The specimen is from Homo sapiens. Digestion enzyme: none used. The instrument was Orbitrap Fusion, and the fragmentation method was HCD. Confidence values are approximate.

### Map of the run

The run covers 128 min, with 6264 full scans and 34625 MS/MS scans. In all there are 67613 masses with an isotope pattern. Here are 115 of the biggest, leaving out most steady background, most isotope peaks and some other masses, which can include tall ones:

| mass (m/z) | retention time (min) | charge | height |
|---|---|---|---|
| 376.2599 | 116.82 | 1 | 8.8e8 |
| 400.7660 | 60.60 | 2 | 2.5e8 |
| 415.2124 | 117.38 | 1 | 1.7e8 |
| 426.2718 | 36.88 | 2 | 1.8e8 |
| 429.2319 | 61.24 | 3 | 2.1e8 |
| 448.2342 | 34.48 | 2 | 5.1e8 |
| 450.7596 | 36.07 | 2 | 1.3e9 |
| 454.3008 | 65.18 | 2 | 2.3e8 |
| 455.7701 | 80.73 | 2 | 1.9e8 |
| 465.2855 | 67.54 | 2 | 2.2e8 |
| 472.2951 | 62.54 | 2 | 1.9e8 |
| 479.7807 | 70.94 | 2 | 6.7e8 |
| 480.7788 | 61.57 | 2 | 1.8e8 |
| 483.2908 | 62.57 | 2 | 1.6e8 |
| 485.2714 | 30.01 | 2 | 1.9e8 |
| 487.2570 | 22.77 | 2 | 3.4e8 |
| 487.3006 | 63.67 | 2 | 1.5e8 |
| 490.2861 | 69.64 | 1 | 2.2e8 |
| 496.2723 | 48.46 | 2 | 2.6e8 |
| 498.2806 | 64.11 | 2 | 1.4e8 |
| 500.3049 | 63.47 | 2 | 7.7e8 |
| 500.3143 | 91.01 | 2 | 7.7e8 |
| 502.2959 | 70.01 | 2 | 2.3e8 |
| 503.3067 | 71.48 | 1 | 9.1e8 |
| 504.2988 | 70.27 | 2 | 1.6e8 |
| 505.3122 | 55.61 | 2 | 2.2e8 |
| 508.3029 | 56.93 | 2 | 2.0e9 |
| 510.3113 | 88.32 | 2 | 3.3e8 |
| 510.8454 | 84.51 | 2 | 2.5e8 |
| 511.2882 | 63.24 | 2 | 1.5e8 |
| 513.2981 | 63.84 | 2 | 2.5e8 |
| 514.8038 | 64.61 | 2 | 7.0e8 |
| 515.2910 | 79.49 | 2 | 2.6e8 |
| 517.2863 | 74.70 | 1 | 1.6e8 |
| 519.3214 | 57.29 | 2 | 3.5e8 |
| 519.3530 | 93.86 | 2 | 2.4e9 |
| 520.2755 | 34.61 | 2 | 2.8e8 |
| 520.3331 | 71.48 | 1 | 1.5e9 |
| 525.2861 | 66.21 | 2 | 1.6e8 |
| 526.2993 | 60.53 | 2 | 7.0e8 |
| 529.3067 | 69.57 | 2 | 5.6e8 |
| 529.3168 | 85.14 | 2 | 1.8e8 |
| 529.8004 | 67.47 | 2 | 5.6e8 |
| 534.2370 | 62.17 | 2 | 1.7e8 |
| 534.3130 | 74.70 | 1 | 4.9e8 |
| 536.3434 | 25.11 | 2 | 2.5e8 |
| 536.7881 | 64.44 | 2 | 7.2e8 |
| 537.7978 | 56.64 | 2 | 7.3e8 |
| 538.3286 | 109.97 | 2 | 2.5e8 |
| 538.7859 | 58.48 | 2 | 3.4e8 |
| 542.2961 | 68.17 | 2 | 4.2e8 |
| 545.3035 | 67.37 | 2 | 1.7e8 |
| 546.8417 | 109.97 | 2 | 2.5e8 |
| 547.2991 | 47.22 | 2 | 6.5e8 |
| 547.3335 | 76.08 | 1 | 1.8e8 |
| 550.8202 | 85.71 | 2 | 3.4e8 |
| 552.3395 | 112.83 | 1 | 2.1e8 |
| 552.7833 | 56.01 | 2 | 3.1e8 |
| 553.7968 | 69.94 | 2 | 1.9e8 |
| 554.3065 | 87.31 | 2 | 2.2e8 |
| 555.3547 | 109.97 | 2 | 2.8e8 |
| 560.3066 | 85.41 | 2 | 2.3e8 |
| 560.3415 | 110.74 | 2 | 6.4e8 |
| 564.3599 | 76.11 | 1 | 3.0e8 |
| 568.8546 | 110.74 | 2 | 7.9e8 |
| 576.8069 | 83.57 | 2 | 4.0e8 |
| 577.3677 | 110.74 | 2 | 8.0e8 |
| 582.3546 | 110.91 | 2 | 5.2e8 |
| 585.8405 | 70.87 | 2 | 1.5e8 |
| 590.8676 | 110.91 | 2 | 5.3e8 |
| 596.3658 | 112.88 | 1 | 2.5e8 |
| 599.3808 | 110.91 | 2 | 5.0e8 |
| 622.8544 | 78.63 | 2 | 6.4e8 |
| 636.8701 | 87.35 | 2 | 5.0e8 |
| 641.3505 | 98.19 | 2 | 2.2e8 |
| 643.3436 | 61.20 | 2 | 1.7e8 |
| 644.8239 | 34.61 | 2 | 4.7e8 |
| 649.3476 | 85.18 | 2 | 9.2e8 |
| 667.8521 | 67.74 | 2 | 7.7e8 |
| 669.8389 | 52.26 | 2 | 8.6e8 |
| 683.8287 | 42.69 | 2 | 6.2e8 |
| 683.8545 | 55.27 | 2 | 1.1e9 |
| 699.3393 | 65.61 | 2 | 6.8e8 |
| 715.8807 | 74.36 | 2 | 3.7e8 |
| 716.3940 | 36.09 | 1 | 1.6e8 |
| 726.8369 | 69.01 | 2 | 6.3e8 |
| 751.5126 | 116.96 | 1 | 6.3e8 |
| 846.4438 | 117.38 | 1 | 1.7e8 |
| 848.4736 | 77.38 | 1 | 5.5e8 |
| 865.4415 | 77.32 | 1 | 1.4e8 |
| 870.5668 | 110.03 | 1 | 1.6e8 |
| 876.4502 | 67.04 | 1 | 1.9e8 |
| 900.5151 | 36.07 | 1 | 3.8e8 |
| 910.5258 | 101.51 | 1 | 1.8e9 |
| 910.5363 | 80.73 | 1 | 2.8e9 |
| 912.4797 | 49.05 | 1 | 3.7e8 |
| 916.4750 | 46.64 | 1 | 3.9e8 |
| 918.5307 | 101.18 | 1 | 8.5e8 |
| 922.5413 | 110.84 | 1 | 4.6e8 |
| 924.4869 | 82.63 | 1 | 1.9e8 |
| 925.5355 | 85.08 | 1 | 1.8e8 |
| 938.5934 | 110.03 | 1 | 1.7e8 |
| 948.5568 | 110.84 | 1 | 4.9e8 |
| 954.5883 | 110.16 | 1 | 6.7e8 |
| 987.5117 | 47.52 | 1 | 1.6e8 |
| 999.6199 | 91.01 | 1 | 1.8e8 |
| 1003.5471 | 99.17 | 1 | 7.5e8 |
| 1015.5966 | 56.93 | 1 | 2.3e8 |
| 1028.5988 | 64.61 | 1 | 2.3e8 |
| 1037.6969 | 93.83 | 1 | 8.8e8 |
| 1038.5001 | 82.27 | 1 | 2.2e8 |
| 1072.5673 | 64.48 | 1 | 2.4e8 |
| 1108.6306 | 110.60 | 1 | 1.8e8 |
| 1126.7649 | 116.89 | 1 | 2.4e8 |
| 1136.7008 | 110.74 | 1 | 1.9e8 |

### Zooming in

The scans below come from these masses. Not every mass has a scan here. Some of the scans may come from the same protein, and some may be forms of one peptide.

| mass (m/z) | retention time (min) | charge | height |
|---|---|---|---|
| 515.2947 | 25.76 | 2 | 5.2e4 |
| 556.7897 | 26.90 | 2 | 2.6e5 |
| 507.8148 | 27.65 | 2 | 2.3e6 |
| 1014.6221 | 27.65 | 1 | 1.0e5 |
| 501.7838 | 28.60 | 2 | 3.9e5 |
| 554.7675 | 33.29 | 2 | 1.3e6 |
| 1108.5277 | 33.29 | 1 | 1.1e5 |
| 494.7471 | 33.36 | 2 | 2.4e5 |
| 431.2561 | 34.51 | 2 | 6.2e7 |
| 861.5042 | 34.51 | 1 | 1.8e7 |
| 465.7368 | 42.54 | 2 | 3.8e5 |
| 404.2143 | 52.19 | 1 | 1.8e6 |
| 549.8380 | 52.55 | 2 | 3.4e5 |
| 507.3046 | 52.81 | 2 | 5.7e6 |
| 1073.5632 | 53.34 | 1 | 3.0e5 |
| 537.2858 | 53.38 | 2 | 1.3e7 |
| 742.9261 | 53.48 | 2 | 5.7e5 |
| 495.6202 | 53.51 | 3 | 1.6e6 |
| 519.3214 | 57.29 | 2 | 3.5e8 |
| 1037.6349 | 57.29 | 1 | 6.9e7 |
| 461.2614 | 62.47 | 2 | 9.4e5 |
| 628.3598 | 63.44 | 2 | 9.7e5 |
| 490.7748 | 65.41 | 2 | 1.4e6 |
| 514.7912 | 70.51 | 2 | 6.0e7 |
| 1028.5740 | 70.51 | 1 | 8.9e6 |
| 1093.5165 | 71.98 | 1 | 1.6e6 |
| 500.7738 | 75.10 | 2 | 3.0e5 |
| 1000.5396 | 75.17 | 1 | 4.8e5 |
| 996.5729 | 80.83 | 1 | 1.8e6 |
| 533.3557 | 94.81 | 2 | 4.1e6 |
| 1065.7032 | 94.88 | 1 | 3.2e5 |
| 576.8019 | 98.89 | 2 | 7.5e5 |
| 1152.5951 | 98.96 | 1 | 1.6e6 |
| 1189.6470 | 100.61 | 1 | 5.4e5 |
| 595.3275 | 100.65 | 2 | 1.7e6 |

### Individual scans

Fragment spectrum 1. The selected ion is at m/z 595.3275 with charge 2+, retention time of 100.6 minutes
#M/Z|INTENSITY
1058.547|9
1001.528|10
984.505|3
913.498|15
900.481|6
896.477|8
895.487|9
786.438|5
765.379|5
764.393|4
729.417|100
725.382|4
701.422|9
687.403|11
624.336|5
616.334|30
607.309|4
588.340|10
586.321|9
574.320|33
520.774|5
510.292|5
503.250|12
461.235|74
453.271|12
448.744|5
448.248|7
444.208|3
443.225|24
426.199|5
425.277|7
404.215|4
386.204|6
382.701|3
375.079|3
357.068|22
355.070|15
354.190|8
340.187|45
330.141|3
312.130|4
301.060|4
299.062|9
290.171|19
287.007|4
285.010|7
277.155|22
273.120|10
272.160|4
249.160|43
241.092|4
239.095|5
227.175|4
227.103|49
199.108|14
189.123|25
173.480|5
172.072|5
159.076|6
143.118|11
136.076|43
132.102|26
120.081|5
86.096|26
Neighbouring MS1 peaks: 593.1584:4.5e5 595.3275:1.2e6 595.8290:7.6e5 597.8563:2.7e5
Best hit: YLPELLGNTGL 0.99
Protein: HEAT repeat-containing protein 6 (HEATR6, Q6AI08)
Labelled peaks: 132.102 -> y1 | 189.123 -> y2 | 290.171 -> y3 | 404.215 -> y4 | 461.235 -> y5 | 574.320 -> y6 | 687.403 -> y7 | 913.498 -> y9 | 277.155 -> b2 | 503.250 -> b4 | 616.334 -> b5 | 729.417 -> b6 | 786.438 -> b7 | 900.481 -> b8 | 1001.528 -> b9 | 1058.547 -> b10 | 272.160 -> y3-18 | 386.204 -> y4-18 | 443.225 -> y5-18 | 444.208 -> y5-17 | 895.487 -> y9-18 | 896.477 -> y9-17 | 984.505 -> b9-17 | 249.160 -> a2 | 588.340 -> a5 | 701.422 -> a6 | 586.321 -> precursor-18^2+ | 159.076 -> int TG | 172.072 -> int GN | 199.108 -> int PE-28 | 227.103 -> int PE | 227.175 -> int LL | 273.120 -> int GNT | 330.141 -> int GNTG | 340.187 -> int LPE | 453.271 -> int LPEL | 510.292 -> int PELLG | 624.336 -> int PELLGN | 86.096 -> L/I immonium | 136.076 -> Y immonium

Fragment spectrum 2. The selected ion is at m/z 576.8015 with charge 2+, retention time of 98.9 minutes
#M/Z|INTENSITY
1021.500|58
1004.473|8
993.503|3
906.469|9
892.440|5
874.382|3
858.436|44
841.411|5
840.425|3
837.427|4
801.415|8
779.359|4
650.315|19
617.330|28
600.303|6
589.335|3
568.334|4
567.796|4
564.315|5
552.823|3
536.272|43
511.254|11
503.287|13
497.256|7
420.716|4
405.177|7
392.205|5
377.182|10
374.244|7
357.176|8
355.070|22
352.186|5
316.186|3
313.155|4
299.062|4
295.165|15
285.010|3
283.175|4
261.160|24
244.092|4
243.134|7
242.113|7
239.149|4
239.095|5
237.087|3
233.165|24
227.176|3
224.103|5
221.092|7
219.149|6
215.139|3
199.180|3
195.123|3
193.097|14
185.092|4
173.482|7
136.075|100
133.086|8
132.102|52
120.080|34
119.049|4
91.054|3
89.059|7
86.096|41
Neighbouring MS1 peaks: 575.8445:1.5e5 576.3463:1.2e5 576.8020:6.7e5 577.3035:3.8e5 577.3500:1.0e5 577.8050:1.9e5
Best hit: FLLENPSGYL 0.99
Protein: Dol-P-Man:Man(5)GlcNAc(2)-PP-Dol alpha-1,3-mannosyltransferase (ALG3, Q92685)
Labelled peaks: 132.102 -> y1 | 295.165 -> y2 | 352.186 -> y3 | 536.272 -> y5 | 650.315 -> y6 | 779.359 -> y7 | 892.440 -> y8 | 261.160 -> b2 | 374.244 -> b3 | 503.287 -> b4 | 617.330 -> b5 | 801.415 -> b7 | 858.436 -> b8 | 1021.500 -> b9 | 600.303 -> b5-17 | 840.425 -> b8-18 | 841.411 -> b8-17 | 1004.473 -> b9-17 | 233.165 -> a2 | 589.335 -> a5 | 993.503 -> a9 | 567.796 -> precursor-18^2+ | 185.092 -> int PS | 193.097 -> int GY-28 | 199.180 -> int LL-28 | 215.139 -> int LE-28 | 221.092 -> int GY | 224.103 -> int PSG-18 | 227.176 -> int LL | 242.113 -> int PSG | 243.134 -> int LE | 244.092 -> int EN | 357.176 -> int LEN | 405.177 -> int PSGY | 86.096 -> L/I immonium | 120.080 -> F immonium | 136.075 -> Y immonium

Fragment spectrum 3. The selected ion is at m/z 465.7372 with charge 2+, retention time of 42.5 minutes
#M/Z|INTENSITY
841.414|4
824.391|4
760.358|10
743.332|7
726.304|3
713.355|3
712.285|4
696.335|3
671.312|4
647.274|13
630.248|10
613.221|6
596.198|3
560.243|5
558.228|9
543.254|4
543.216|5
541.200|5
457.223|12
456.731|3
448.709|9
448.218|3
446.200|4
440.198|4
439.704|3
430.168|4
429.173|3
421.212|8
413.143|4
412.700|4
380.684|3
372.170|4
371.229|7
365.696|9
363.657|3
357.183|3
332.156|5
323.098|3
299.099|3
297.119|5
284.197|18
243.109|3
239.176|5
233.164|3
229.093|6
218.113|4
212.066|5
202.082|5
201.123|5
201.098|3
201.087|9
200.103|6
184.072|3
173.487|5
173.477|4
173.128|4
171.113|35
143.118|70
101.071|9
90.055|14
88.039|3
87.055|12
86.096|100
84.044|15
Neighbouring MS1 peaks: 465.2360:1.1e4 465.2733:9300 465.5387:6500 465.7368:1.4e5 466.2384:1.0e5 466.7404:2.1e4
Best hit: GLLSNNNQA 0.99
Protein: Ras GTPase-activating protein-binding protein 1 (G3BP1, Q13283)
Labelled peaks: 90.055 -> y1 | 218.113 -> y2 | 332.156 -> y3 | 446.200 -> y4 | 560.243 -> y5 | 647.274 -> y6 | 760.358 -> y7 | 171.113 -> b2 | 284.197 -> b3 | 371.229 -> b4 | 713.355 -> b7 | 841.414 -> b8 | 200.103 -> y2-18 | 201.087 -> y2-17 | 429.173 -> y4-17 | 543.216 -> y5-17 | 630.248 -> y6-17 | 743.332 -> y7-17 | 696.335 -> b7-17 | 824.391 -> b8-17 | 143.118 -> a2 | 456.731 -> precursor-18^2+ | 457.223 -> precursor-17^2+ | 173.128 -> int LS-28 | 184.072 -> int SN-18 | 201.098 -> int NN-28 | 201.123 -> int LS | 202.082 -> int SN | 229.093 -> int NN | 243.109 -> int NQ | 430.168 -> int SNNN | 84.044 -> Q-17 immonium | 86.096 -> L/I immonium | 87.055 -> N immonium | 101.071 -> Q immonium

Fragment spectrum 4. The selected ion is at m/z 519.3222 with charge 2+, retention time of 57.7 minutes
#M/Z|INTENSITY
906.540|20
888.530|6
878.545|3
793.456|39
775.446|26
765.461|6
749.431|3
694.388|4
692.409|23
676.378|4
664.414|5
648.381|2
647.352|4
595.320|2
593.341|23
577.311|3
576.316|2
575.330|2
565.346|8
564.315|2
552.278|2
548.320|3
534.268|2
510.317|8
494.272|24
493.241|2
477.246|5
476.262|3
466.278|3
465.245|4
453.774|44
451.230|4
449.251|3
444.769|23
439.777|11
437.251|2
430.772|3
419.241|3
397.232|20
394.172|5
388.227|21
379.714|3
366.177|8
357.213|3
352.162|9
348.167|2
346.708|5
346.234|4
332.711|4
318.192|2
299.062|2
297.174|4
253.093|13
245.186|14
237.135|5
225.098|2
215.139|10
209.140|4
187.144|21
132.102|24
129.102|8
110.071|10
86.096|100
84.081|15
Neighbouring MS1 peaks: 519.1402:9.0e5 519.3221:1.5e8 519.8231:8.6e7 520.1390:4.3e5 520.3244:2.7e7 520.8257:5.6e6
Best hit: KLDHVVTII 0.95
Protein: Protein arginine N-methyltransferase 1 (PRMT1, Q99873)
Labelled peaks: 132.102 -> y1 | 245.186 -> y2 | 346.234 -> y3 | 357.213 -> b3 | 494.272 -> b4 | 593.341 -> b5 | 297.174 -> b5^2+ | 692.409 -> b6 | 346.708 -> b6^2+ | 793.456 -> b7 | 397.232 -> b7^2+ | 906.540 -> b8 | 453.774 -> b8^2+ | 476.262 -> b4-18 | 477.246 -> b4-17 | 575.330 -> b5-18 | 576.316 -> b5-17 | 775.446 -> b7-18 | 388.227 -> b7-18^2+ | 888.530 -> b8-18 | 444.769 -> b8-18^2+ | 466.278 -> a4 | 565.346 -> a5 | 664.414 -> a6 | 765.461 -> a7 | 878.545 -> a8 | 510.317 -> precursor-18^2+ | 187.144 -> int TI-28 | 209.140 -> int HV-28 | 215.139 -> int TI | 225.098 -> int DH-28 | 237.135 -> int HV | 253.093 -> int DH | 352.162 -> int DHV | 366.177 -> int LDH | 437.251 -> int HVVT | 451.230 -> int DHVV | 465.245 -> int LDHV | 84.081 -> K-17 immonium | 86.096 -> L/I immonium | 110.071 -> H immonium

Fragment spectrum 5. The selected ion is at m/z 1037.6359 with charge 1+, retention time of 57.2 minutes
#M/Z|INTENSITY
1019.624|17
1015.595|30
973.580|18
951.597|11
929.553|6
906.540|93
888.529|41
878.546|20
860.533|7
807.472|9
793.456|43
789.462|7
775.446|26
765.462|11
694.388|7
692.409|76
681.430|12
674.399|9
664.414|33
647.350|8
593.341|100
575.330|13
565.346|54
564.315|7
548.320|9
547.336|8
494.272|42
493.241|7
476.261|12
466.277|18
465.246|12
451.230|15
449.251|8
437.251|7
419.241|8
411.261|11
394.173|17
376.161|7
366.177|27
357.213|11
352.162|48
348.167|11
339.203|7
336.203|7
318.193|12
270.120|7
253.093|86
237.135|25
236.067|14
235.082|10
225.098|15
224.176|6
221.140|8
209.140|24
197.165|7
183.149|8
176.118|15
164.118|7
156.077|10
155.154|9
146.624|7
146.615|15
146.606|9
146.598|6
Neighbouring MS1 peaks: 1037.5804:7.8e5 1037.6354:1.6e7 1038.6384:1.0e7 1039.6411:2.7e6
Same neutral mass as scan 4, in a different charge state. Shared peaks include scan 4's b3, b4, b5, b6, b7 and b8.
Best hit: KLDHVVTII 0.99
Protein: Protein arginine N-methyltransferase 1 (PRMT1, Q99873)
Labelled peaks: 681.430 -> y6 | 357.213 -> b3 | 494.272 -> b4 | 593.341 -> b5 | 692.409 -> b6 | 793.456 -> b7 | 906.540 -> b8 | 476.261 -> b4-18 | 575.330 -> b5-18 | 674.399 -> b6-18 | 775.446 -> b7-18 | 888.529 -> b8-18 | 466.277 -> a4 | 565.346 -> a5 | 664.414 -> a6 | 765.462 -> a7 | 878.546 -> a8 | 1019.624 -> precursor-18 | 336.203 -> int HVV | 352.162 -> int DHV | 366.177 -> int LDH | 437.251 -> int HVVT | 451.230 -> int DHVV | 465.246 -> int LDHV

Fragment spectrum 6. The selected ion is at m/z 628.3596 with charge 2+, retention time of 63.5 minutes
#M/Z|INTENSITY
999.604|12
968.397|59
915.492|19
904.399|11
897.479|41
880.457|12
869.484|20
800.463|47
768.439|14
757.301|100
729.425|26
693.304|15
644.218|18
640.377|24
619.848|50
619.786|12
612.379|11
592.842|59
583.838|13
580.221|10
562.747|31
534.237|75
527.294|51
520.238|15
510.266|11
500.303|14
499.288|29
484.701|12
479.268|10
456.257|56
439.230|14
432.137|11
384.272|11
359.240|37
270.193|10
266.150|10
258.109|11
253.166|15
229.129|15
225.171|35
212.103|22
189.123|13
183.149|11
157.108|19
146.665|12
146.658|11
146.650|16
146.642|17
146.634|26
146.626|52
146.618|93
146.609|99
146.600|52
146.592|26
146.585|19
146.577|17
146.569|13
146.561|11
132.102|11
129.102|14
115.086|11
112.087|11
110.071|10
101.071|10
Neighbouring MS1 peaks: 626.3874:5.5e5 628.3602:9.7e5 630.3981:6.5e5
Best hit: RLADALQELRA 0.99
Protein: Prelamin-A/C (LMNA, P02545)
Labelled peaks: 359.240 -> y3 | 729.425 -> y6 | 800.463 -> y7 | 915.492 -> y8 | 270.193 -> b2 | 456.257 -> b4 | 527.294 -> b5 | 640.377 -> b6 | 768.439 -> b7 | 897.479 -> b8 | 583.838 -> b10^2+ | 229.129 -> y2-17 | 253.166 -> b2-17 | 439.230 -> b4-17 | 510.266 -> b5-17 | 880.457 -> b8-17 | 612.379 -> a6 | 869.484 -> a8 | 619.848 -> precursor-17^2+ | 258.109 -> int ADA | 101.071 -> Q immonium | 112.087 -> R-17 immonium

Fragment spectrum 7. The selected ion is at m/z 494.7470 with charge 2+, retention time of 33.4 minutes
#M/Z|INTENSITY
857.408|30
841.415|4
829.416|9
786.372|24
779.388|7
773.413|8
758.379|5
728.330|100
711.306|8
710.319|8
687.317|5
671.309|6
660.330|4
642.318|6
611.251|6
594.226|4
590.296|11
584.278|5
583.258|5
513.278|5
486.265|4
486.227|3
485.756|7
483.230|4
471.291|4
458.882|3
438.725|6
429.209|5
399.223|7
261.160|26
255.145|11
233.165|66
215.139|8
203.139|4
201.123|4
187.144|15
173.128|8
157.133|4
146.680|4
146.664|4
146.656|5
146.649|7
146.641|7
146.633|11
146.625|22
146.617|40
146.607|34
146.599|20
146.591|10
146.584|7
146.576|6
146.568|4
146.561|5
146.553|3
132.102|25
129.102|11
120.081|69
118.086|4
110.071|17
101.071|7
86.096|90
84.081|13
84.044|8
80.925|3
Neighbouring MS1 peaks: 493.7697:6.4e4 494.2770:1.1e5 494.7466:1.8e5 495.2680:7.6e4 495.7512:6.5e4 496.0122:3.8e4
Best hit: FIGSTNNHV 0.99
Protein: Plakophilin-4 (PKP4, Q99569)
Labelled peaks: 118.086 -> y1 | 255.145 -> y2 | 483.230 -> y4 | 584.278 -> y5 | 671.309 -> y6 | 728.330 -> y7 | 841.415 -> y8 | 261.160 -> b2 | 710.319 -> y7-18 | 711.306 -> y7-17 | 233.165 -> a2 | 486.227 -> precursor-17^2+ | 86.096 -> L/I immonium | 110.071 -> H immonium | 120.081 -> F immonium

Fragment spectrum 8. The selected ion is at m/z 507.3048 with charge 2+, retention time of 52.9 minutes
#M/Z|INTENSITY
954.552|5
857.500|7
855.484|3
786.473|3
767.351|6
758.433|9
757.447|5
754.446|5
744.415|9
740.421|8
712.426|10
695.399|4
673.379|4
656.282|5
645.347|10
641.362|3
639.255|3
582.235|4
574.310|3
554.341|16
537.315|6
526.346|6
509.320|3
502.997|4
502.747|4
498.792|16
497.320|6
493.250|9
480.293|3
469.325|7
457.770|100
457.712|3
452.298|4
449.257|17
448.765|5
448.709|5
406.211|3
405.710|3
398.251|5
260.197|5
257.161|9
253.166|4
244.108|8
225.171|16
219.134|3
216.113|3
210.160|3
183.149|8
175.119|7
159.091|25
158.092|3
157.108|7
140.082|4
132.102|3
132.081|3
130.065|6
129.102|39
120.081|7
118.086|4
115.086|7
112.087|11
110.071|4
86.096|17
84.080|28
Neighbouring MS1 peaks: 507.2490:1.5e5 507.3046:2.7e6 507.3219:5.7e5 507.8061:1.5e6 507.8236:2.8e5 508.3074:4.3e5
Best hit: RLAGVGWRV 0.98
Protein: COMM domain-containing protein 4 (COMMD4, Q9H0A8)
Labelled peaks: 118.086 -> y1 | 673.379 -> y6 | 744.415 -> y7 | 857.500 -> y8 | 398.251 -> b4 | 497.320 -> b5 | 554.341 -> b6 | 740.421 -> b7 | 448.765 -> b8^2+ | 257.161 -> y2-17 | 253.166 -> b2-17 | 480.293 -> b5-17 | 537.315 -> b6-17 | 469.325 -> a5 | 526.346 -> a6 | 712.426 -> a7 | 498.792 -> precursor-17^2+ | 86.096 -> L/I immonium | 112.087 -> R-17 immonium | 159.091 -> W immonium

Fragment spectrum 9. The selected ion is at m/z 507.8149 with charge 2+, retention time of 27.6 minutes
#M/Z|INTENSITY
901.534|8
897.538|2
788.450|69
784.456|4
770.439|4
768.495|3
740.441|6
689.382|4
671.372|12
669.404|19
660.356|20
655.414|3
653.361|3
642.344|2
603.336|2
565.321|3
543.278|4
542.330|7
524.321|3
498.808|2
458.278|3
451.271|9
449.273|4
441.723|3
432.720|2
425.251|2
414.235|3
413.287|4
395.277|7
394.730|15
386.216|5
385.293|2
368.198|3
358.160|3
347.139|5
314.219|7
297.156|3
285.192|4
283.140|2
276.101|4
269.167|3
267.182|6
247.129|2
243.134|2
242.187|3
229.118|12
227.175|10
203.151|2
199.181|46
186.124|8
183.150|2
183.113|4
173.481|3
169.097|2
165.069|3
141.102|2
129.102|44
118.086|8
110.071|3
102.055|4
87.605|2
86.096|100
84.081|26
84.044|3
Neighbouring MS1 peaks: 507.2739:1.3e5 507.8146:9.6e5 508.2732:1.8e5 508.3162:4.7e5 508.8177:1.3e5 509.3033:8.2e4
Best hit: IIKGKVEEV 0.99
Protein: Protein arginine N-methyltransferase 1 (PRMT1, Q99873)
Labelled peaks: 118.086 -> y1 | 247.129 -> y2 | 603.336 -> y5 | 660.356 -> y6 | 788.450 -> y7 | 394.730 -> y7^2+ | 901.534 -> y8 | 451.271 -> y8^2+ | 227.175 -> b2 | 768.495 -> b7 | 897.538 -> b8 | 449.273 -> b8^2+ | 229.118 -> y2-18 | 358.160 -> y3-18 | 642.344 -> y6-18 | 770.439 -> y7-18 | 386.216 -> y7-17^2+ | 199.181 -> a2 | 498.808 -> precursor-18^2+ | 186.124 -> int KG | 242.187 -> int IK | 285.192 -> int GKV | 314.219 -> int KGK | 413.287 -> int KGKV | 414.235 -> int GKVE | 84.044 -> E-18 immonium | 84.081 -> K-17 immonium | 86.096 -> L/I immonium | 102.055 -> E immonium

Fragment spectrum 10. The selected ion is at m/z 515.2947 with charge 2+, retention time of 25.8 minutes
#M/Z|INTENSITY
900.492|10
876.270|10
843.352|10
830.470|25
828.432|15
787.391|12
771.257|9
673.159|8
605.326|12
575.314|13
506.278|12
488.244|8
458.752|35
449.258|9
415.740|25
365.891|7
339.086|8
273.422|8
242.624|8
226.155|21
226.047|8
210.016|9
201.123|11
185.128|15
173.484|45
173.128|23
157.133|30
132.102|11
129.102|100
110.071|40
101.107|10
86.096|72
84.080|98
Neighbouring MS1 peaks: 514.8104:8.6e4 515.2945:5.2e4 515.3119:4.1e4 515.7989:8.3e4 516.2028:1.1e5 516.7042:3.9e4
Best hit: unassigned

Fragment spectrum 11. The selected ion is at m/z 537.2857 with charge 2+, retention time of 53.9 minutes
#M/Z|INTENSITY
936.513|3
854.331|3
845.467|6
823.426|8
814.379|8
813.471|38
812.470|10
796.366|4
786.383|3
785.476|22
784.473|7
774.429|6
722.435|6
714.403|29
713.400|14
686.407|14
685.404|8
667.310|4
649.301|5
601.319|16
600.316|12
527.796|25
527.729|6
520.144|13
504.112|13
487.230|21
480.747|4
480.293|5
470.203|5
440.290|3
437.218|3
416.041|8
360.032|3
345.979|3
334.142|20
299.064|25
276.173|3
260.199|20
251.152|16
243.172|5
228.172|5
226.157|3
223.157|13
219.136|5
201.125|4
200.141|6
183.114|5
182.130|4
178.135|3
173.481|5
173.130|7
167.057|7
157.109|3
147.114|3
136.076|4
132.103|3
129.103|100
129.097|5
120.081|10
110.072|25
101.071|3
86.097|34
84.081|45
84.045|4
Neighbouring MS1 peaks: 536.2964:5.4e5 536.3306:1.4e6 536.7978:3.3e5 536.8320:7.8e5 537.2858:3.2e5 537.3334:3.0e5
Best hit: HLGEETFKL 0.99
Protein: Amyloid protein-binding protein 2 (APPBP2, Q92624)
Labelled peaks: 132.103 -> y1 | 260.199 -> y2 | 823.426 -> y7 | 936.513 -> y8 | 251.152 -> b2 | 437.218 -> b4 | 667.310 -> b6 | 814.379 -> b7 | 243.172 -> y2-17 | 649.301 -> b6-18 | 796.366 -> b7-18 | 223.157 -> a2 | 786.383 -> a7 | 84.045 -> E-18 immonium | 84.081 -> K-17 immonium | 86.097 -> L/I immonium | 110.072 -> H immonium | 120.081 -> F immonium
Probably co-isolated: RQSDLLVKL, 2+, precursor 536.33. Ions: 487.230 -> b4 | 600.316 -> b5 | 713.400 -> b6 | 812.470 -> b7

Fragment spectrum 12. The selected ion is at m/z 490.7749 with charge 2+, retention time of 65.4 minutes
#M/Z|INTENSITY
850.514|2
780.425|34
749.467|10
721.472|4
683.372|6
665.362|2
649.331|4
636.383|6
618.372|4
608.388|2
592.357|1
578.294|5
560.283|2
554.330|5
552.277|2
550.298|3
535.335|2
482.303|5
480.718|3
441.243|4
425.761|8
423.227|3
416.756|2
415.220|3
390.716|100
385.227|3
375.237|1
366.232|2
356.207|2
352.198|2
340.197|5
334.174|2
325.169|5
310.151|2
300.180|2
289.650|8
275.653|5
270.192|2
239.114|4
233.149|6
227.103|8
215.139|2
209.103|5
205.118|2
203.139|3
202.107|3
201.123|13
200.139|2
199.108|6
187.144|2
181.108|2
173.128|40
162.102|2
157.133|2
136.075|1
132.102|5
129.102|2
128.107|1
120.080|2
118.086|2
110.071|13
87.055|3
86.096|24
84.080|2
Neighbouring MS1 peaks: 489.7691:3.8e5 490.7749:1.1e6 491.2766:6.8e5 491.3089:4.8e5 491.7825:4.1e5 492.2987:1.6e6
Best hit: SLPELTHAL 0.99
Protein: Protein DOP1B (DOP1B, Q9Y3R5)
Labelled peaks: 132.102 -> y1 | 203.139 -> y2 | 340.197 -> y3 | 441.243 -> y4 | 554.330 -> y5 | 683.372 -> y6 | 780.425 -> y7 | 390.716 -> y7^2+ | 201.123 -> b2 | 665.362 -> y6-18 | 173.128 -> a2 | 181.108 -> int HA-28 | 187.144 -> int LT-28 | 199.108 -> int PE-28 | 209.103 -> int HA | 215.139 -> int LT | 227.103 -> int PE | 239.114 -> int TH | 310.151 -> int THA | 352.198 -> int LTH | 578.294 -> int PELTH | 649.331 -> int PELTHA | 86.096 -> L/I immonium | 110.071 -> H immonium
Probably co-isolated: RLPPATLTL, 2+, precursor 491.31. Ions: 233.149 -> y2 | 270.192 -> b2 | 535.335 -> b5 | 636.383 -> b6 | 749.467 -> b7 | 850.514 -> b8

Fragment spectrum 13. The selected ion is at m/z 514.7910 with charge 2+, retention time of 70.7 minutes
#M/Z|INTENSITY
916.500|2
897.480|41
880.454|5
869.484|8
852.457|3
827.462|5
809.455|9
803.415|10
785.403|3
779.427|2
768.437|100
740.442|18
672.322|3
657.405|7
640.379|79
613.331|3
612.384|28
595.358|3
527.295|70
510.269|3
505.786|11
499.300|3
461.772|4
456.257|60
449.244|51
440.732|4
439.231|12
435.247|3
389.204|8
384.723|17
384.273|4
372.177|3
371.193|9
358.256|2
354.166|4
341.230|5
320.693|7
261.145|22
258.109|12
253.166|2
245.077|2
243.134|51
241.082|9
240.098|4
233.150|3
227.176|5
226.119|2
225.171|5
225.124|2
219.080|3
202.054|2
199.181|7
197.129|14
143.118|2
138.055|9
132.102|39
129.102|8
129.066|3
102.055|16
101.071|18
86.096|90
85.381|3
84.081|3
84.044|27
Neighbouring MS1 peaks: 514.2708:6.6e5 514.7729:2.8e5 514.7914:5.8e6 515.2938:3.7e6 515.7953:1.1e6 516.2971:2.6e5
Against scan 6, the neutral mass is about 227.14 Da lighter. Recurring here: scan 6's b4, b5, b6, b7 and b8. Moved by the same mass: that scan's y3 to 132.102 (y1 here).
Best hit: RLADALQEL 0.99
Protein: Prelamin-A/C (LMNA, P02545)
Labelled peaks: 132.102 -> y1 | 261.145 -> y2 | 389.204 -> y3 | 341.230 -> b3 | 456.257 -> b4 | 527.295 -> b5 | 640.379 -> b6 | 320.693 -> b6^2+ | 768.437 -> b7 | 384.723 -> b7^2+ | 897.480 -> b8 | 449.244 -> b8^2+ | 243.134 -> y2-18 | 371.193 -> y3-18 | 372.177 -> y3-17 | 253.166 -> b2-17 | 439.231 -> b4-17 | 510.269 -> b5-17 | 880.454 -> b8-17 | 440.732 -> b8-17^2+ | 499.300 -> a5 | 612.384 -> a6 | 740.442 -> a7 | 869.484 -> a8 | 505.786 -> precursor-18^2+ | 240.098 -> int QE-18 | 258.109 -> int QE | 84.044 -> E-18 immonium | 86.096 -> L/I immonium | 101.071 -> Q immonium | 102.055 -> E immonium

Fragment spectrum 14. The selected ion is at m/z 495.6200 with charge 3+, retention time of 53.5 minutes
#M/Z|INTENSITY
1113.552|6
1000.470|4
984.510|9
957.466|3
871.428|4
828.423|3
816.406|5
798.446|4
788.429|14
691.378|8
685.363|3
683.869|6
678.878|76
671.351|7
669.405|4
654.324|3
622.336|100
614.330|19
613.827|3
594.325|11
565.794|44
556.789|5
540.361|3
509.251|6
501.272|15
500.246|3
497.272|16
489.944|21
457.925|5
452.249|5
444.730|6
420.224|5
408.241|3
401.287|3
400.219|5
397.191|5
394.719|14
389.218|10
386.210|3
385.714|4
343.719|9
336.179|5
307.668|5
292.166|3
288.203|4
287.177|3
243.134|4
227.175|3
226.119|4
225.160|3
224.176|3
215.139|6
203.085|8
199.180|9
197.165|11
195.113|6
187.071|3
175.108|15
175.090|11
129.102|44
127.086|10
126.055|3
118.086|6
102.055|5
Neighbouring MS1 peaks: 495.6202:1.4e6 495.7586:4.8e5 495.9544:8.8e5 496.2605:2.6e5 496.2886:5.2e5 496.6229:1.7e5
Best hit: KLLEGEEERLRL 0.99
Protein: Prelamin-A/C (LMNA, P02545)
Labelled peaks: 288.203 -> y2 | 401.287 -> y3 | 343.719 -> y5^2+ | 408.241 -> y6^2+ | 501.272 -> y8^2+ | 565.794 -> y9^2+ | 622.336 -> y10^2+ | 678.878 -> y11^2+ | 540.361 -> y4-17 | 669.405 -> y5-17 | 798.446 -> y6-17 | 984.510 -> y8-17 | 1113.552 -> y9-17 | 556.789 -> y9-18^2+ | 613.827 -> y10-17^2+ | 224.176 -> b2-18 | 225.160 -> b2-17 | 489.944 -> precursor-17^3+ | 187.071 -> int EG | 199.180 -> int LL-28 | 215.139 -> int LE-28 | 227.175 -> int LL | 243.134 -> int LE | 102.055 -> E immonium
Probably co-isolated: AMPPPPPQGV, 2+, precursor 495.76. Ions: 118.086 -> y1 | 175.108 -> y2 | 203.085 -> b2 | 397.191 -> b4 | 400.219 -> y4 | 497.272 -> y5 | 594.325 -> y6 | 691.378 -> y7 | 788.429 -> y8 | 816.406 -> b8

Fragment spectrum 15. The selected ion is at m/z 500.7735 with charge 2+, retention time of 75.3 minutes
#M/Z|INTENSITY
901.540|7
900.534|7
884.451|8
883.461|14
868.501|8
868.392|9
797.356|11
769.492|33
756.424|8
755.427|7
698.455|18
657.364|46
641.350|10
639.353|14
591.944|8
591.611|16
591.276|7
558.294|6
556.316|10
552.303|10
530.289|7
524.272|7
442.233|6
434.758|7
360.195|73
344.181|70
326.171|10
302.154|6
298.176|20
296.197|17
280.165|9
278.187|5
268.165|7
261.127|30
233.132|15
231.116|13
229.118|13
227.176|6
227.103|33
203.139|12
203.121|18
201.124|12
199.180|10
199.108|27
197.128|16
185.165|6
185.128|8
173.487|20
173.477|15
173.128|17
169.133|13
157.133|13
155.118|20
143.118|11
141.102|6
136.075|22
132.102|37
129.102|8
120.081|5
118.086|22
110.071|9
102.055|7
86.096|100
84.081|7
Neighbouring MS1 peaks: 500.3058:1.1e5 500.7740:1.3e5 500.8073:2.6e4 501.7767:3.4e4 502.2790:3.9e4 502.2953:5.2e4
Best hit: M[Oxidation]LVPVTPEV 0.99
Protein: High mobility group nucleosome-binding domain-containing protein 5 (HMGN5, P82970)
Labelled peaks: 118.086 -> y1 | 344.181 -> y3 | 641.350 -> y6 | 261.127 -> b2 | 360.195 -> b3 | 556.316 -> b5 | 657.364 -> b6 | 883.461 -> b8 | 229.118 -> y2-18 | 326.171 -> y3-18 | 197.128 -> b2-64 | 296.197 -> b3-64 | 639.353 -> b6-18 | 233.132 -> a2 | 173.128 -> int VT-28 | 199.108 -> int TP | 201.124 -> int VT | 227.103 -> int PE | 280.165 -> int PVT-18 | 298.176 -> int PVT | 524.272 -> int PVTPE | 86.096 -> L/I immonium | 102.055 -> E immonium

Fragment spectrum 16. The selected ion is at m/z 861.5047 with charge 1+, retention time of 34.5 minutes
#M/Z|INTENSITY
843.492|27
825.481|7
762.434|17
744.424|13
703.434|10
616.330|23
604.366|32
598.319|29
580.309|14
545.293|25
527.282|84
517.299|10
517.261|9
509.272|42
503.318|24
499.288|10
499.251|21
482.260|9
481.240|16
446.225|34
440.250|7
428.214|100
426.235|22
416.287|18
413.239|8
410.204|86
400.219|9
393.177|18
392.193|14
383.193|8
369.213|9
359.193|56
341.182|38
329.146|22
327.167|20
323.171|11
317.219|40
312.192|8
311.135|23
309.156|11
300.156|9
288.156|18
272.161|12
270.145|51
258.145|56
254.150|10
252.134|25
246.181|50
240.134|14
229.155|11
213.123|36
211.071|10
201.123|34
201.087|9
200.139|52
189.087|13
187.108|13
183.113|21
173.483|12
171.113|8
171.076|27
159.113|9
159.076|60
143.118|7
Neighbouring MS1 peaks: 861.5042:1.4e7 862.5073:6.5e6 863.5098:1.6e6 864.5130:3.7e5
Best hit: SAVTSVAKV 0.99
Protein: Interferon alpha-inducible protein 27, mitochondrial (IFI27, P40305)
Labelled peaks: 246.181 -> y2 | 317.219 -> y3 | 416.287 -> y4 | 503.318 -> y5 | 604.366 -> y6 | 703.434 -> y7 | 159.076 -> b2 | 258.145 -> b3 | 359.193 -> b4 | 446.225 -> b5 | 545.293 -> b6 | 616.330 -> b7 | 744.424 -> b8 | 341.182 -> b4-18 | 428.214 -> b5-18 | 527.282 -> b6-18 | 598.319 -> b7-18 | 517.299 -> a6 | 843.492 -> precursor-18 | 143.118 -> int AV-28 | 159.113 -> int SV-28 | 171.076 -> int TS-18 | 171.113 -> int AV | 183.113 -> int VT-18 | 187.108 -> int SV | 189.087 -> int TS | 200.139 -> int AK | 201.123 -> int VT | 254.150 -> int AVT-18 | 270.145 -> int VTS-18 | 272.161 -> int AVT | 288.156 -> int VTS

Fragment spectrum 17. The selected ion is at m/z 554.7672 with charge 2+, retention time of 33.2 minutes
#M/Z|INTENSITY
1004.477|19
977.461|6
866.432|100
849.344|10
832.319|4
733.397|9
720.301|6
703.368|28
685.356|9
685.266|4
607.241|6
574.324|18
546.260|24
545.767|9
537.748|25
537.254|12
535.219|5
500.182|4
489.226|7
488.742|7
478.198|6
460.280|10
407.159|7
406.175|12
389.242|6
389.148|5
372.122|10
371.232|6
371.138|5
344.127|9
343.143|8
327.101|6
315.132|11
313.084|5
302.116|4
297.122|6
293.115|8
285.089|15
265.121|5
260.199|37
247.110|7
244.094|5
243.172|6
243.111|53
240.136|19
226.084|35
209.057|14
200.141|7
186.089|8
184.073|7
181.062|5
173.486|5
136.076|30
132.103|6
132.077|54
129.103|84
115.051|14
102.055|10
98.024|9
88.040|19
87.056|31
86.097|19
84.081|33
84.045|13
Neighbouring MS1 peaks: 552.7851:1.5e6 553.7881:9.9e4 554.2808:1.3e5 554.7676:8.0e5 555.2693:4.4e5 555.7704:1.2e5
Best hit: NQYENAEKL 0.99
Protein: Amyloid protein-binding protein 2 (APPBP2, Q92624)
Labelled peaks: 132.103 -> y1 | 260.199 -> y2 | 389.242 -> y3 | 460.280 -> y4 | 574.324 -> y5 | 703.368 -> y6 | 866.432 -> y7 | 243.111 -> b2 | 406.175 -> b3 | 535.219 -> b4 | 720.301 -> b6 | 849.344 -> b7 | 489.226 -> b8^2+ | 243.172 -> y2-17 | 371.232 -> y3-18 | 685.356 -> y6-18 | 977.461 -> y8-17 | 488.742 -> y8-18^2+ | 226.084 -> b2-17 | 389.148 -> b3-17 | 832.319 -> b7-17 | 87.056 -> a1 | 545.767 -> precursor-18^2+ | 546.260 -> precursor-17^2+ | 186.089 -> int NA | 244.094 -> int EN | 265.121 -> int YE-28 | 293.115 -> int YE | 297.122 -> int ENA-18 | 315.132 -> int ENA | 407.159 -> int YEN | 478.198 -> int YENA | 84.045 -> E-18 immonium | 84.081 -> K-17 immonium | 86.097 -> L/I immonium | 102.055 -> E immonium | 136.076 -> Y immonium

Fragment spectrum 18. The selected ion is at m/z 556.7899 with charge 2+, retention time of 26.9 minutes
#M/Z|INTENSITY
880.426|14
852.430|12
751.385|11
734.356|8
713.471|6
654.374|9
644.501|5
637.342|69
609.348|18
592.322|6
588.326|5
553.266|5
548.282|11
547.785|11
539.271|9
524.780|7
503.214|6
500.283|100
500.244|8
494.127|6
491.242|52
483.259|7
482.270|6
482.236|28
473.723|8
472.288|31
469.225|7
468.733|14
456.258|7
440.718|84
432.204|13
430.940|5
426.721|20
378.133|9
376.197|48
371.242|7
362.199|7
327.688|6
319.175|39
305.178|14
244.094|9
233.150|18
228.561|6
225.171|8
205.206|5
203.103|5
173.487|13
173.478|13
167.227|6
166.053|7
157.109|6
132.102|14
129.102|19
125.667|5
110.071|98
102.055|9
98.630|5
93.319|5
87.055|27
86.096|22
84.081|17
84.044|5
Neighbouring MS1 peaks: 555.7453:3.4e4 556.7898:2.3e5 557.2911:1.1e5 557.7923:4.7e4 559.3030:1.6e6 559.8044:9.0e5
Best hit: RLTEHNETI 0.99
Protein: Supervillin (SVIL, O95425)
Labelled peaks: 132.102 -> y1 | 233.150 -> y2 | 371.242 -> b3 | 500.283 -> b4 | 637.342 -> b5 | 319.175 -> b5^2+ | 751.385 -> b6 | 376.197 -> b6^2+ | 880.426 -> b7 | 440.718 -> b7^2+ | 491.242 -> b8^2+ | 482.270 -> b4-18 | 483.259 -> b4-17 | 734.356 -> b6-17 | 432.204 -> b7-17^2+ | 482.236 -> b8-18^2+ | 472.288 -> a4 | 609.348 -> a5 | 852.430 -> a7 | 547.785 -> precursor-18^2+ | 244.094 -> int NE | 84.044 -> E-18 immonium | 86.096 -> L/I immonium | 87.055 -> N immonium | 102.055 -> E immonium | 110.071 -> H immonium | 548.282 -> precursor-18^2+ isotope

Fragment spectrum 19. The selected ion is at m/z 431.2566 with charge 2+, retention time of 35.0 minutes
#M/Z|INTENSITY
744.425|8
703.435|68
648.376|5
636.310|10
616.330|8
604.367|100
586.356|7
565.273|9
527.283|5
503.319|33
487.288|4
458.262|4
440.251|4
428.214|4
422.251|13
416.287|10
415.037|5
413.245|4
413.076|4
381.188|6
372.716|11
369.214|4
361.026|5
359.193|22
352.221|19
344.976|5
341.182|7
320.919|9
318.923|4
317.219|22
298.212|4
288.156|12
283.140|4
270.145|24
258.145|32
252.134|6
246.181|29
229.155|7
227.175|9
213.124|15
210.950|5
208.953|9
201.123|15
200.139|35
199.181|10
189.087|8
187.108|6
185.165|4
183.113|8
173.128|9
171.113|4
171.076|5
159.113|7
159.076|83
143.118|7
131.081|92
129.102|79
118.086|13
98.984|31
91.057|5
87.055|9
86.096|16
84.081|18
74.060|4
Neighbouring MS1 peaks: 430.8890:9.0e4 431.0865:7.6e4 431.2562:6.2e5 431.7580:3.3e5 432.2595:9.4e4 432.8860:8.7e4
The same neutral mass as scan 16, in a different charge state and at about the same time. The peaks in common include scan 16's b7, b8, y2, y3, y4, y5, y6 and y7.
Best hit: SAVTSVAKV 0.99
Protein: Interferon alpha-inducible protein 27, mitochondrial (IFI27, P40305)
Labelled peaks: 118.086 -> y1 | 246.181 -> y2 | 317.219 -> y3 | 416.287 -> y4 | 503.319 -> y5 | 604.367 -> y6 | 703.435 -> y7 | 352.221 -> y7^2+ | 159.076 -> b2 | 258.145 -> b3 | 359.193 -> b4 | 616.330 -> b7 | 744.425 -> b8 | 372.716 -> b8^2+ | 229.155 -> y2-17 | 586.356 -> y6-18 | 341.182 -> b4-18 | 428.214 -> b5-18 | 527.283 -> b6-18 | 131.081 -> a2 | 422.251 -> precursor-18^2+ | 143.118 -> int AV-28 | 159.113 -> int SV-28 | 171.076 -> int TS-18 | 171.113 -> int AV | 173.128 -> int VT-28 | 183.113 -> int VT-18 | 187.108 -> int SV | 189.087 -> int TS | 200.139 -> int AK | 201.123 -> int VT | 270.145 -> int VTS-18 | 288.156 -> int VTS | 74.060 -> T immonium | 84.081 -> K-17 immonium

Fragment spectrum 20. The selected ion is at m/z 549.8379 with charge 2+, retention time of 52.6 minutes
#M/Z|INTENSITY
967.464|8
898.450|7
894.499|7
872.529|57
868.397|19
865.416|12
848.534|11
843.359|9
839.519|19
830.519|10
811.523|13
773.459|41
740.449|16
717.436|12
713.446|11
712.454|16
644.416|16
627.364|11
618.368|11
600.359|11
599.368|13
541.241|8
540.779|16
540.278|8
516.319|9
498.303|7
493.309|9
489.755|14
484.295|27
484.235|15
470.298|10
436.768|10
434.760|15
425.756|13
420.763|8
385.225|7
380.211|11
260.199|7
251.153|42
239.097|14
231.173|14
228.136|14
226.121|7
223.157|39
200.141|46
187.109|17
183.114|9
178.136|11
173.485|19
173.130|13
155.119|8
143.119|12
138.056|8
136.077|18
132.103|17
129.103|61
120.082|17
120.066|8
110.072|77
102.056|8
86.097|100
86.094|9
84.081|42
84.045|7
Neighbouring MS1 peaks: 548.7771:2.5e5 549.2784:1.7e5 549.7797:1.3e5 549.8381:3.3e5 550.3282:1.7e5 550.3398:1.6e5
Best hit: HLFKDKVVL 0.85; else HIFKDKVVL 0.10
Protein: Protein arginine N-methyltransferase 1 (PRMT1, Q99873) (or a close relative)
Labelled peaks (first sequence): 132.103 -> y1 | 231.173 -> y2 | 848.534 -> y7 | 251.153 -> b2 | 385.225 -> b6^2+ | 434.760 -> b7^2+ | 484.295 -> b8^2+ | 830.519 -> y7-18 | 380.211 -> b3-18 | 425.756 -> b7-18^2+ | 223.157 -> a2 | 84.081 -> K-17 immonium | 86.097 -> L/I immonium | 110.072 -> H immonium | 120.082 -> F immonium

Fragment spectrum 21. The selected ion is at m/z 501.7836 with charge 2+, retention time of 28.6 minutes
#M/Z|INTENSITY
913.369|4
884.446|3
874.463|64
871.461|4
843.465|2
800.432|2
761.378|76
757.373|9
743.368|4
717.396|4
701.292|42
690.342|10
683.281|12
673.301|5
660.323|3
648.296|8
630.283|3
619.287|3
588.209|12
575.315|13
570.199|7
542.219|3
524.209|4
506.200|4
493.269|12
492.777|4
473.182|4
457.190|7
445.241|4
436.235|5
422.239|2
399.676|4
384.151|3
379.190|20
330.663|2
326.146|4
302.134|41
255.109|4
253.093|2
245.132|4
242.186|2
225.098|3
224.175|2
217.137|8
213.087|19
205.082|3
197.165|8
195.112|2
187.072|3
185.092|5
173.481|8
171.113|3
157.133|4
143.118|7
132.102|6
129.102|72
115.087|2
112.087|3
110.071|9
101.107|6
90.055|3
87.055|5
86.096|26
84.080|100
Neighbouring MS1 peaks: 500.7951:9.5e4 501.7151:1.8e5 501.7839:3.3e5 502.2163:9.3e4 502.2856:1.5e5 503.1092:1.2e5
Best hit: KLADRESAL 0.99
Protein: RNA-binding protein 34 (RBM34, P42696)
Labelled peaks: 132.102 -> y1 | 575.315 -> y5 | 690.342 -> y6 | 761.378 -> y7 | 874.463 -> y8 | 242.186 -> b2 | 800.432 -> b7 | 871.461 -> b8 | 436.235 -> b8^2+ | 743.368 -> y7-18 | 224.175 -> b2-18 | 101.107 -> a1 | 843.465 -> a8 | 492.777 -> precursor-18^2+ | 493.269 -> precursor-17^2+ | 84.080 -> K-17 immonium | 86.096 -> L/I immonium | 112.087 -> R-17 immonium

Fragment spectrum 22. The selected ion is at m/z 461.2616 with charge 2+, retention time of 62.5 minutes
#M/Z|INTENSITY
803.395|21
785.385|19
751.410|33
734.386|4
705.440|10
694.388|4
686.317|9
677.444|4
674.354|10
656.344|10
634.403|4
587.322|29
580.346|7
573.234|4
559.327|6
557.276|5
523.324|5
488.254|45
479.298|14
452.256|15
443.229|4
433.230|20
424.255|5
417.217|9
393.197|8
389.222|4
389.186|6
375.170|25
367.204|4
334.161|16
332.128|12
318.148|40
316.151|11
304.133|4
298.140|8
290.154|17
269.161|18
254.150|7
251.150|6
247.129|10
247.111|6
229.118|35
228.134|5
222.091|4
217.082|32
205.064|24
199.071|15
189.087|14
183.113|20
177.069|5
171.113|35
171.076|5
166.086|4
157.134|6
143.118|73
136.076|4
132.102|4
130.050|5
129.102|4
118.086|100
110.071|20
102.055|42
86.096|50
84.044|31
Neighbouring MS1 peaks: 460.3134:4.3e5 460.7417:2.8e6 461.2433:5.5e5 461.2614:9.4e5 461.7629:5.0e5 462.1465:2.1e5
Best hit: GLGNTPLHL 0.99
Protein: Ankyrin repeat domain-containing protein 54 (ANKRD54, Q6NXT1)
Labelled peaks: 132.102 -> y1 | 269.161 -> y2 | 479.298 -> y4 | 580.346 -> y5 | 694.388 -> y6 | 751.410 -> y7 | 171.113 -> b2 | 228.134 -> b3 | 443.229 -> b5 | 251.150 -> y2-18 | 734.386 -> y7-17 | 367.204 -> y7-18^2+ | 143.118 -> a2 | 452.256 -> precursor-18^2+ | 86.096 -> L/I immonium | 110.071 -> H immonium
Probably co-isolated: AVM[Oxidation]GIVSEV, 2+, precursor 460.74. Ions: 118.086 -> y1 | 247.129 -> y2 | 318.148 -> b3 | 334.161 -> y3 | 375.170 -> b4 | 433.230 -> y4 | 488.254 -> b5 | 587.322 -> b6 | 674.354 -> b7 | 803.395 -> b8

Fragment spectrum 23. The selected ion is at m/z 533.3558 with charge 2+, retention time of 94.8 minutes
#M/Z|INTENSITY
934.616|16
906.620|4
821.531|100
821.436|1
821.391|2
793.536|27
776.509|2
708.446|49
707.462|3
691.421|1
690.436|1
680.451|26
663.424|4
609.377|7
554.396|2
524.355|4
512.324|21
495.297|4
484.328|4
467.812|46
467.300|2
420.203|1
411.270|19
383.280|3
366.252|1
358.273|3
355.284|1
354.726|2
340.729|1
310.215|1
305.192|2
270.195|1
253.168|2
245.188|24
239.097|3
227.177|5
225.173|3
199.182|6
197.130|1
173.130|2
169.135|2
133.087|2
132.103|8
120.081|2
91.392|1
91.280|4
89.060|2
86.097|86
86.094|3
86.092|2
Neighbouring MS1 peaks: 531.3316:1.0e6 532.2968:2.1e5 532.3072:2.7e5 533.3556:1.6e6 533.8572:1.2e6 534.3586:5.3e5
Best hit: RILEPVLLL 0.99
Protein: Protein DOP1B (DOP1B, Q9Y3R5)
Labelled peaks: 132.103 -> y1 | 245.188 -> y2 | 358.273 -> y3 | 554.396 -> y5 | 270.195 -> b2 | 383.280 -> b3 | 512.324 -> b4 | 609.377 -> b5 | 305.192 -> b5^2+ | 708.446 -> b6 | 354.726 -> b6^2+ | 821.531 -> b7 | 411.270 -> b7^2+ | 934.616 -> b8 | 467.812 -> b8^2+ | 227.177 -> y2-18 | 253.168 -> b2-17 | 366.252 -> b3-17 | 495.297 -> b4-17 | 690.436 -> b6-18 | 691.421 -> b6-17 | 355.284 -> a3 | 484.328 -> a4 | 680.451 -> a6 | 793.536 -> a7 | 906.620 -> a8 | 524.355 -> precursor-18^2+ | 169.135 -> int PV-28 | 197.130 -> int PV | 310.215 -> int PVL | 86.097 -> L/I immonium

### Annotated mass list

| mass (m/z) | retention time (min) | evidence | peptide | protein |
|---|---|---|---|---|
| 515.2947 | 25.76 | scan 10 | unlabelled | - |
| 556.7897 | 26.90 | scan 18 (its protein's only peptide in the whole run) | RLTEHNETI | SVIL (rests on one peptide) |
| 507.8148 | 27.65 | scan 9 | IIKGKVEEV | PRMT1 |
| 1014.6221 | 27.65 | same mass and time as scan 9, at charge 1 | IIKGKVEEV | PRMT1 |
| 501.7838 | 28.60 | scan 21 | KLADRESAL | RBM34 |
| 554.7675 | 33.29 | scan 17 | NQYENAEKL | APPBP2 |
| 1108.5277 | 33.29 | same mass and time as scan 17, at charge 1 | NQYENAEKL | APPBP2 |
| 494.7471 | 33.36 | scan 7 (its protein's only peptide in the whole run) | FIGSTNNHV | PKP4 (rests on one peptide) |
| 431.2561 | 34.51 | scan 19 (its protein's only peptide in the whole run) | SAVTSVAKV | IFI27 (rests on one peptide) |
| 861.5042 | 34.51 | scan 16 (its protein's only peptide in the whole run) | SAVTSVAKV | IFI27 (rests on one peptide) |
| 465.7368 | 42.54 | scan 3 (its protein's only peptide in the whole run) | GLLSNNNQA | G3BP1 (rests on one peptide) |
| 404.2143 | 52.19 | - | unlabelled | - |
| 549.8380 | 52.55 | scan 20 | HLFKDKVVL | PRMT1 (or a close relative) |
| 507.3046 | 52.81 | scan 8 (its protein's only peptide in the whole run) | RLAGVGWRV | COMMD4 (rests on one peptide) |
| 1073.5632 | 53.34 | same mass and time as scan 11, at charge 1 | HLGEETFKL | APPBP2 |
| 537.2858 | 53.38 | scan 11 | HLGEETFKL | APPBP2 |
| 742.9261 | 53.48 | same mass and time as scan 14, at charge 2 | KLLEGEEERLRL | LMNA |
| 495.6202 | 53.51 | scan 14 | KLLEGEEERLRL | LMNA |
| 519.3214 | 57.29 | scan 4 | KLDHVVTII | PRMT1 |
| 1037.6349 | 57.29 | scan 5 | KLDHVVTII | PRMT1 |
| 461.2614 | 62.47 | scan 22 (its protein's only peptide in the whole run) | GLGNTPLHL | ANKRD54 (rests on one peptide) |
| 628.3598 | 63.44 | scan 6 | RLADALQELRA | LMNA |
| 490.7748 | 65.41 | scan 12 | SLPELTHAL | DOP1B |
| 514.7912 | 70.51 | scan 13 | RLADALQEL | LMNA |
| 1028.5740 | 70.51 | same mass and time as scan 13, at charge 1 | RLADALQEL | LMNA |
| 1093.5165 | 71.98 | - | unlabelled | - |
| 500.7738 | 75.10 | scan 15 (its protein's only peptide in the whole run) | M[Oxidation]LVPVTPEV | HMGN5 (rests on one peptide) |
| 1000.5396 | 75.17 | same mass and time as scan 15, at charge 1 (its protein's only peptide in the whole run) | M[Oxidation]LVPVTPEV | HMGN5 (rests on one peptide) |
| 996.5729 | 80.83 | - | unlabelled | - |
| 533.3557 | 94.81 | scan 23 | RILEPVLLL | DOP1B |
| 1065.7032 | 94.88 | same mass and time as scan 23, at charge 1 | RILEPVLLL | DOP1B |
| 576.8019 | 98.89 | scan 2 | FLLENPSGYL | ALG3 |
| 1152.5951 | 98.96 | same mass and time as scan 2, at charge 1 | FLLENPSGYL | ALG3 |
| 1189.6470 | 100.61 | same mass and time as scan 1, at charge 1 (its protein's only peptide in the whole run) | YLPELLGNTGL | HEATR6 (rests on one peptide) |
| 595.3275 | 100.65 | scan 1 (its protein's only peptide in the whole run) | YLPELLGNTGL | HEATR6 (rests on one peptide) |

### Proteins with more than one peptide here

- Scans 4, 5, 9 and 20: 3 peptides of Protein arginine N-methyltransferase 1 (PRMT1, Q99873). These scans cover residues 85-93 and 134-149 of its 371 residues. 1 of the peptides could also come from a close relative.
- Scans 6, 13 and 14: 3 peptides of Prelamin-A/C (LMNA, P02545). These scans cover residues 240-250 and 378-389 of its 664 residues.
- Scans 11 and 17: 2 peptides of Amyloid protein-binding protein 2 (APPBP2, Q92624). These scans cover residues 180-188 and 486-494 of its 585 residues.
- Scans 12 and 23: 2 peptides of Protein DOP1B (DOP1B, Q9Y3R5). These scans cover residues 521-529 and 994-1002 of its 2298 residues.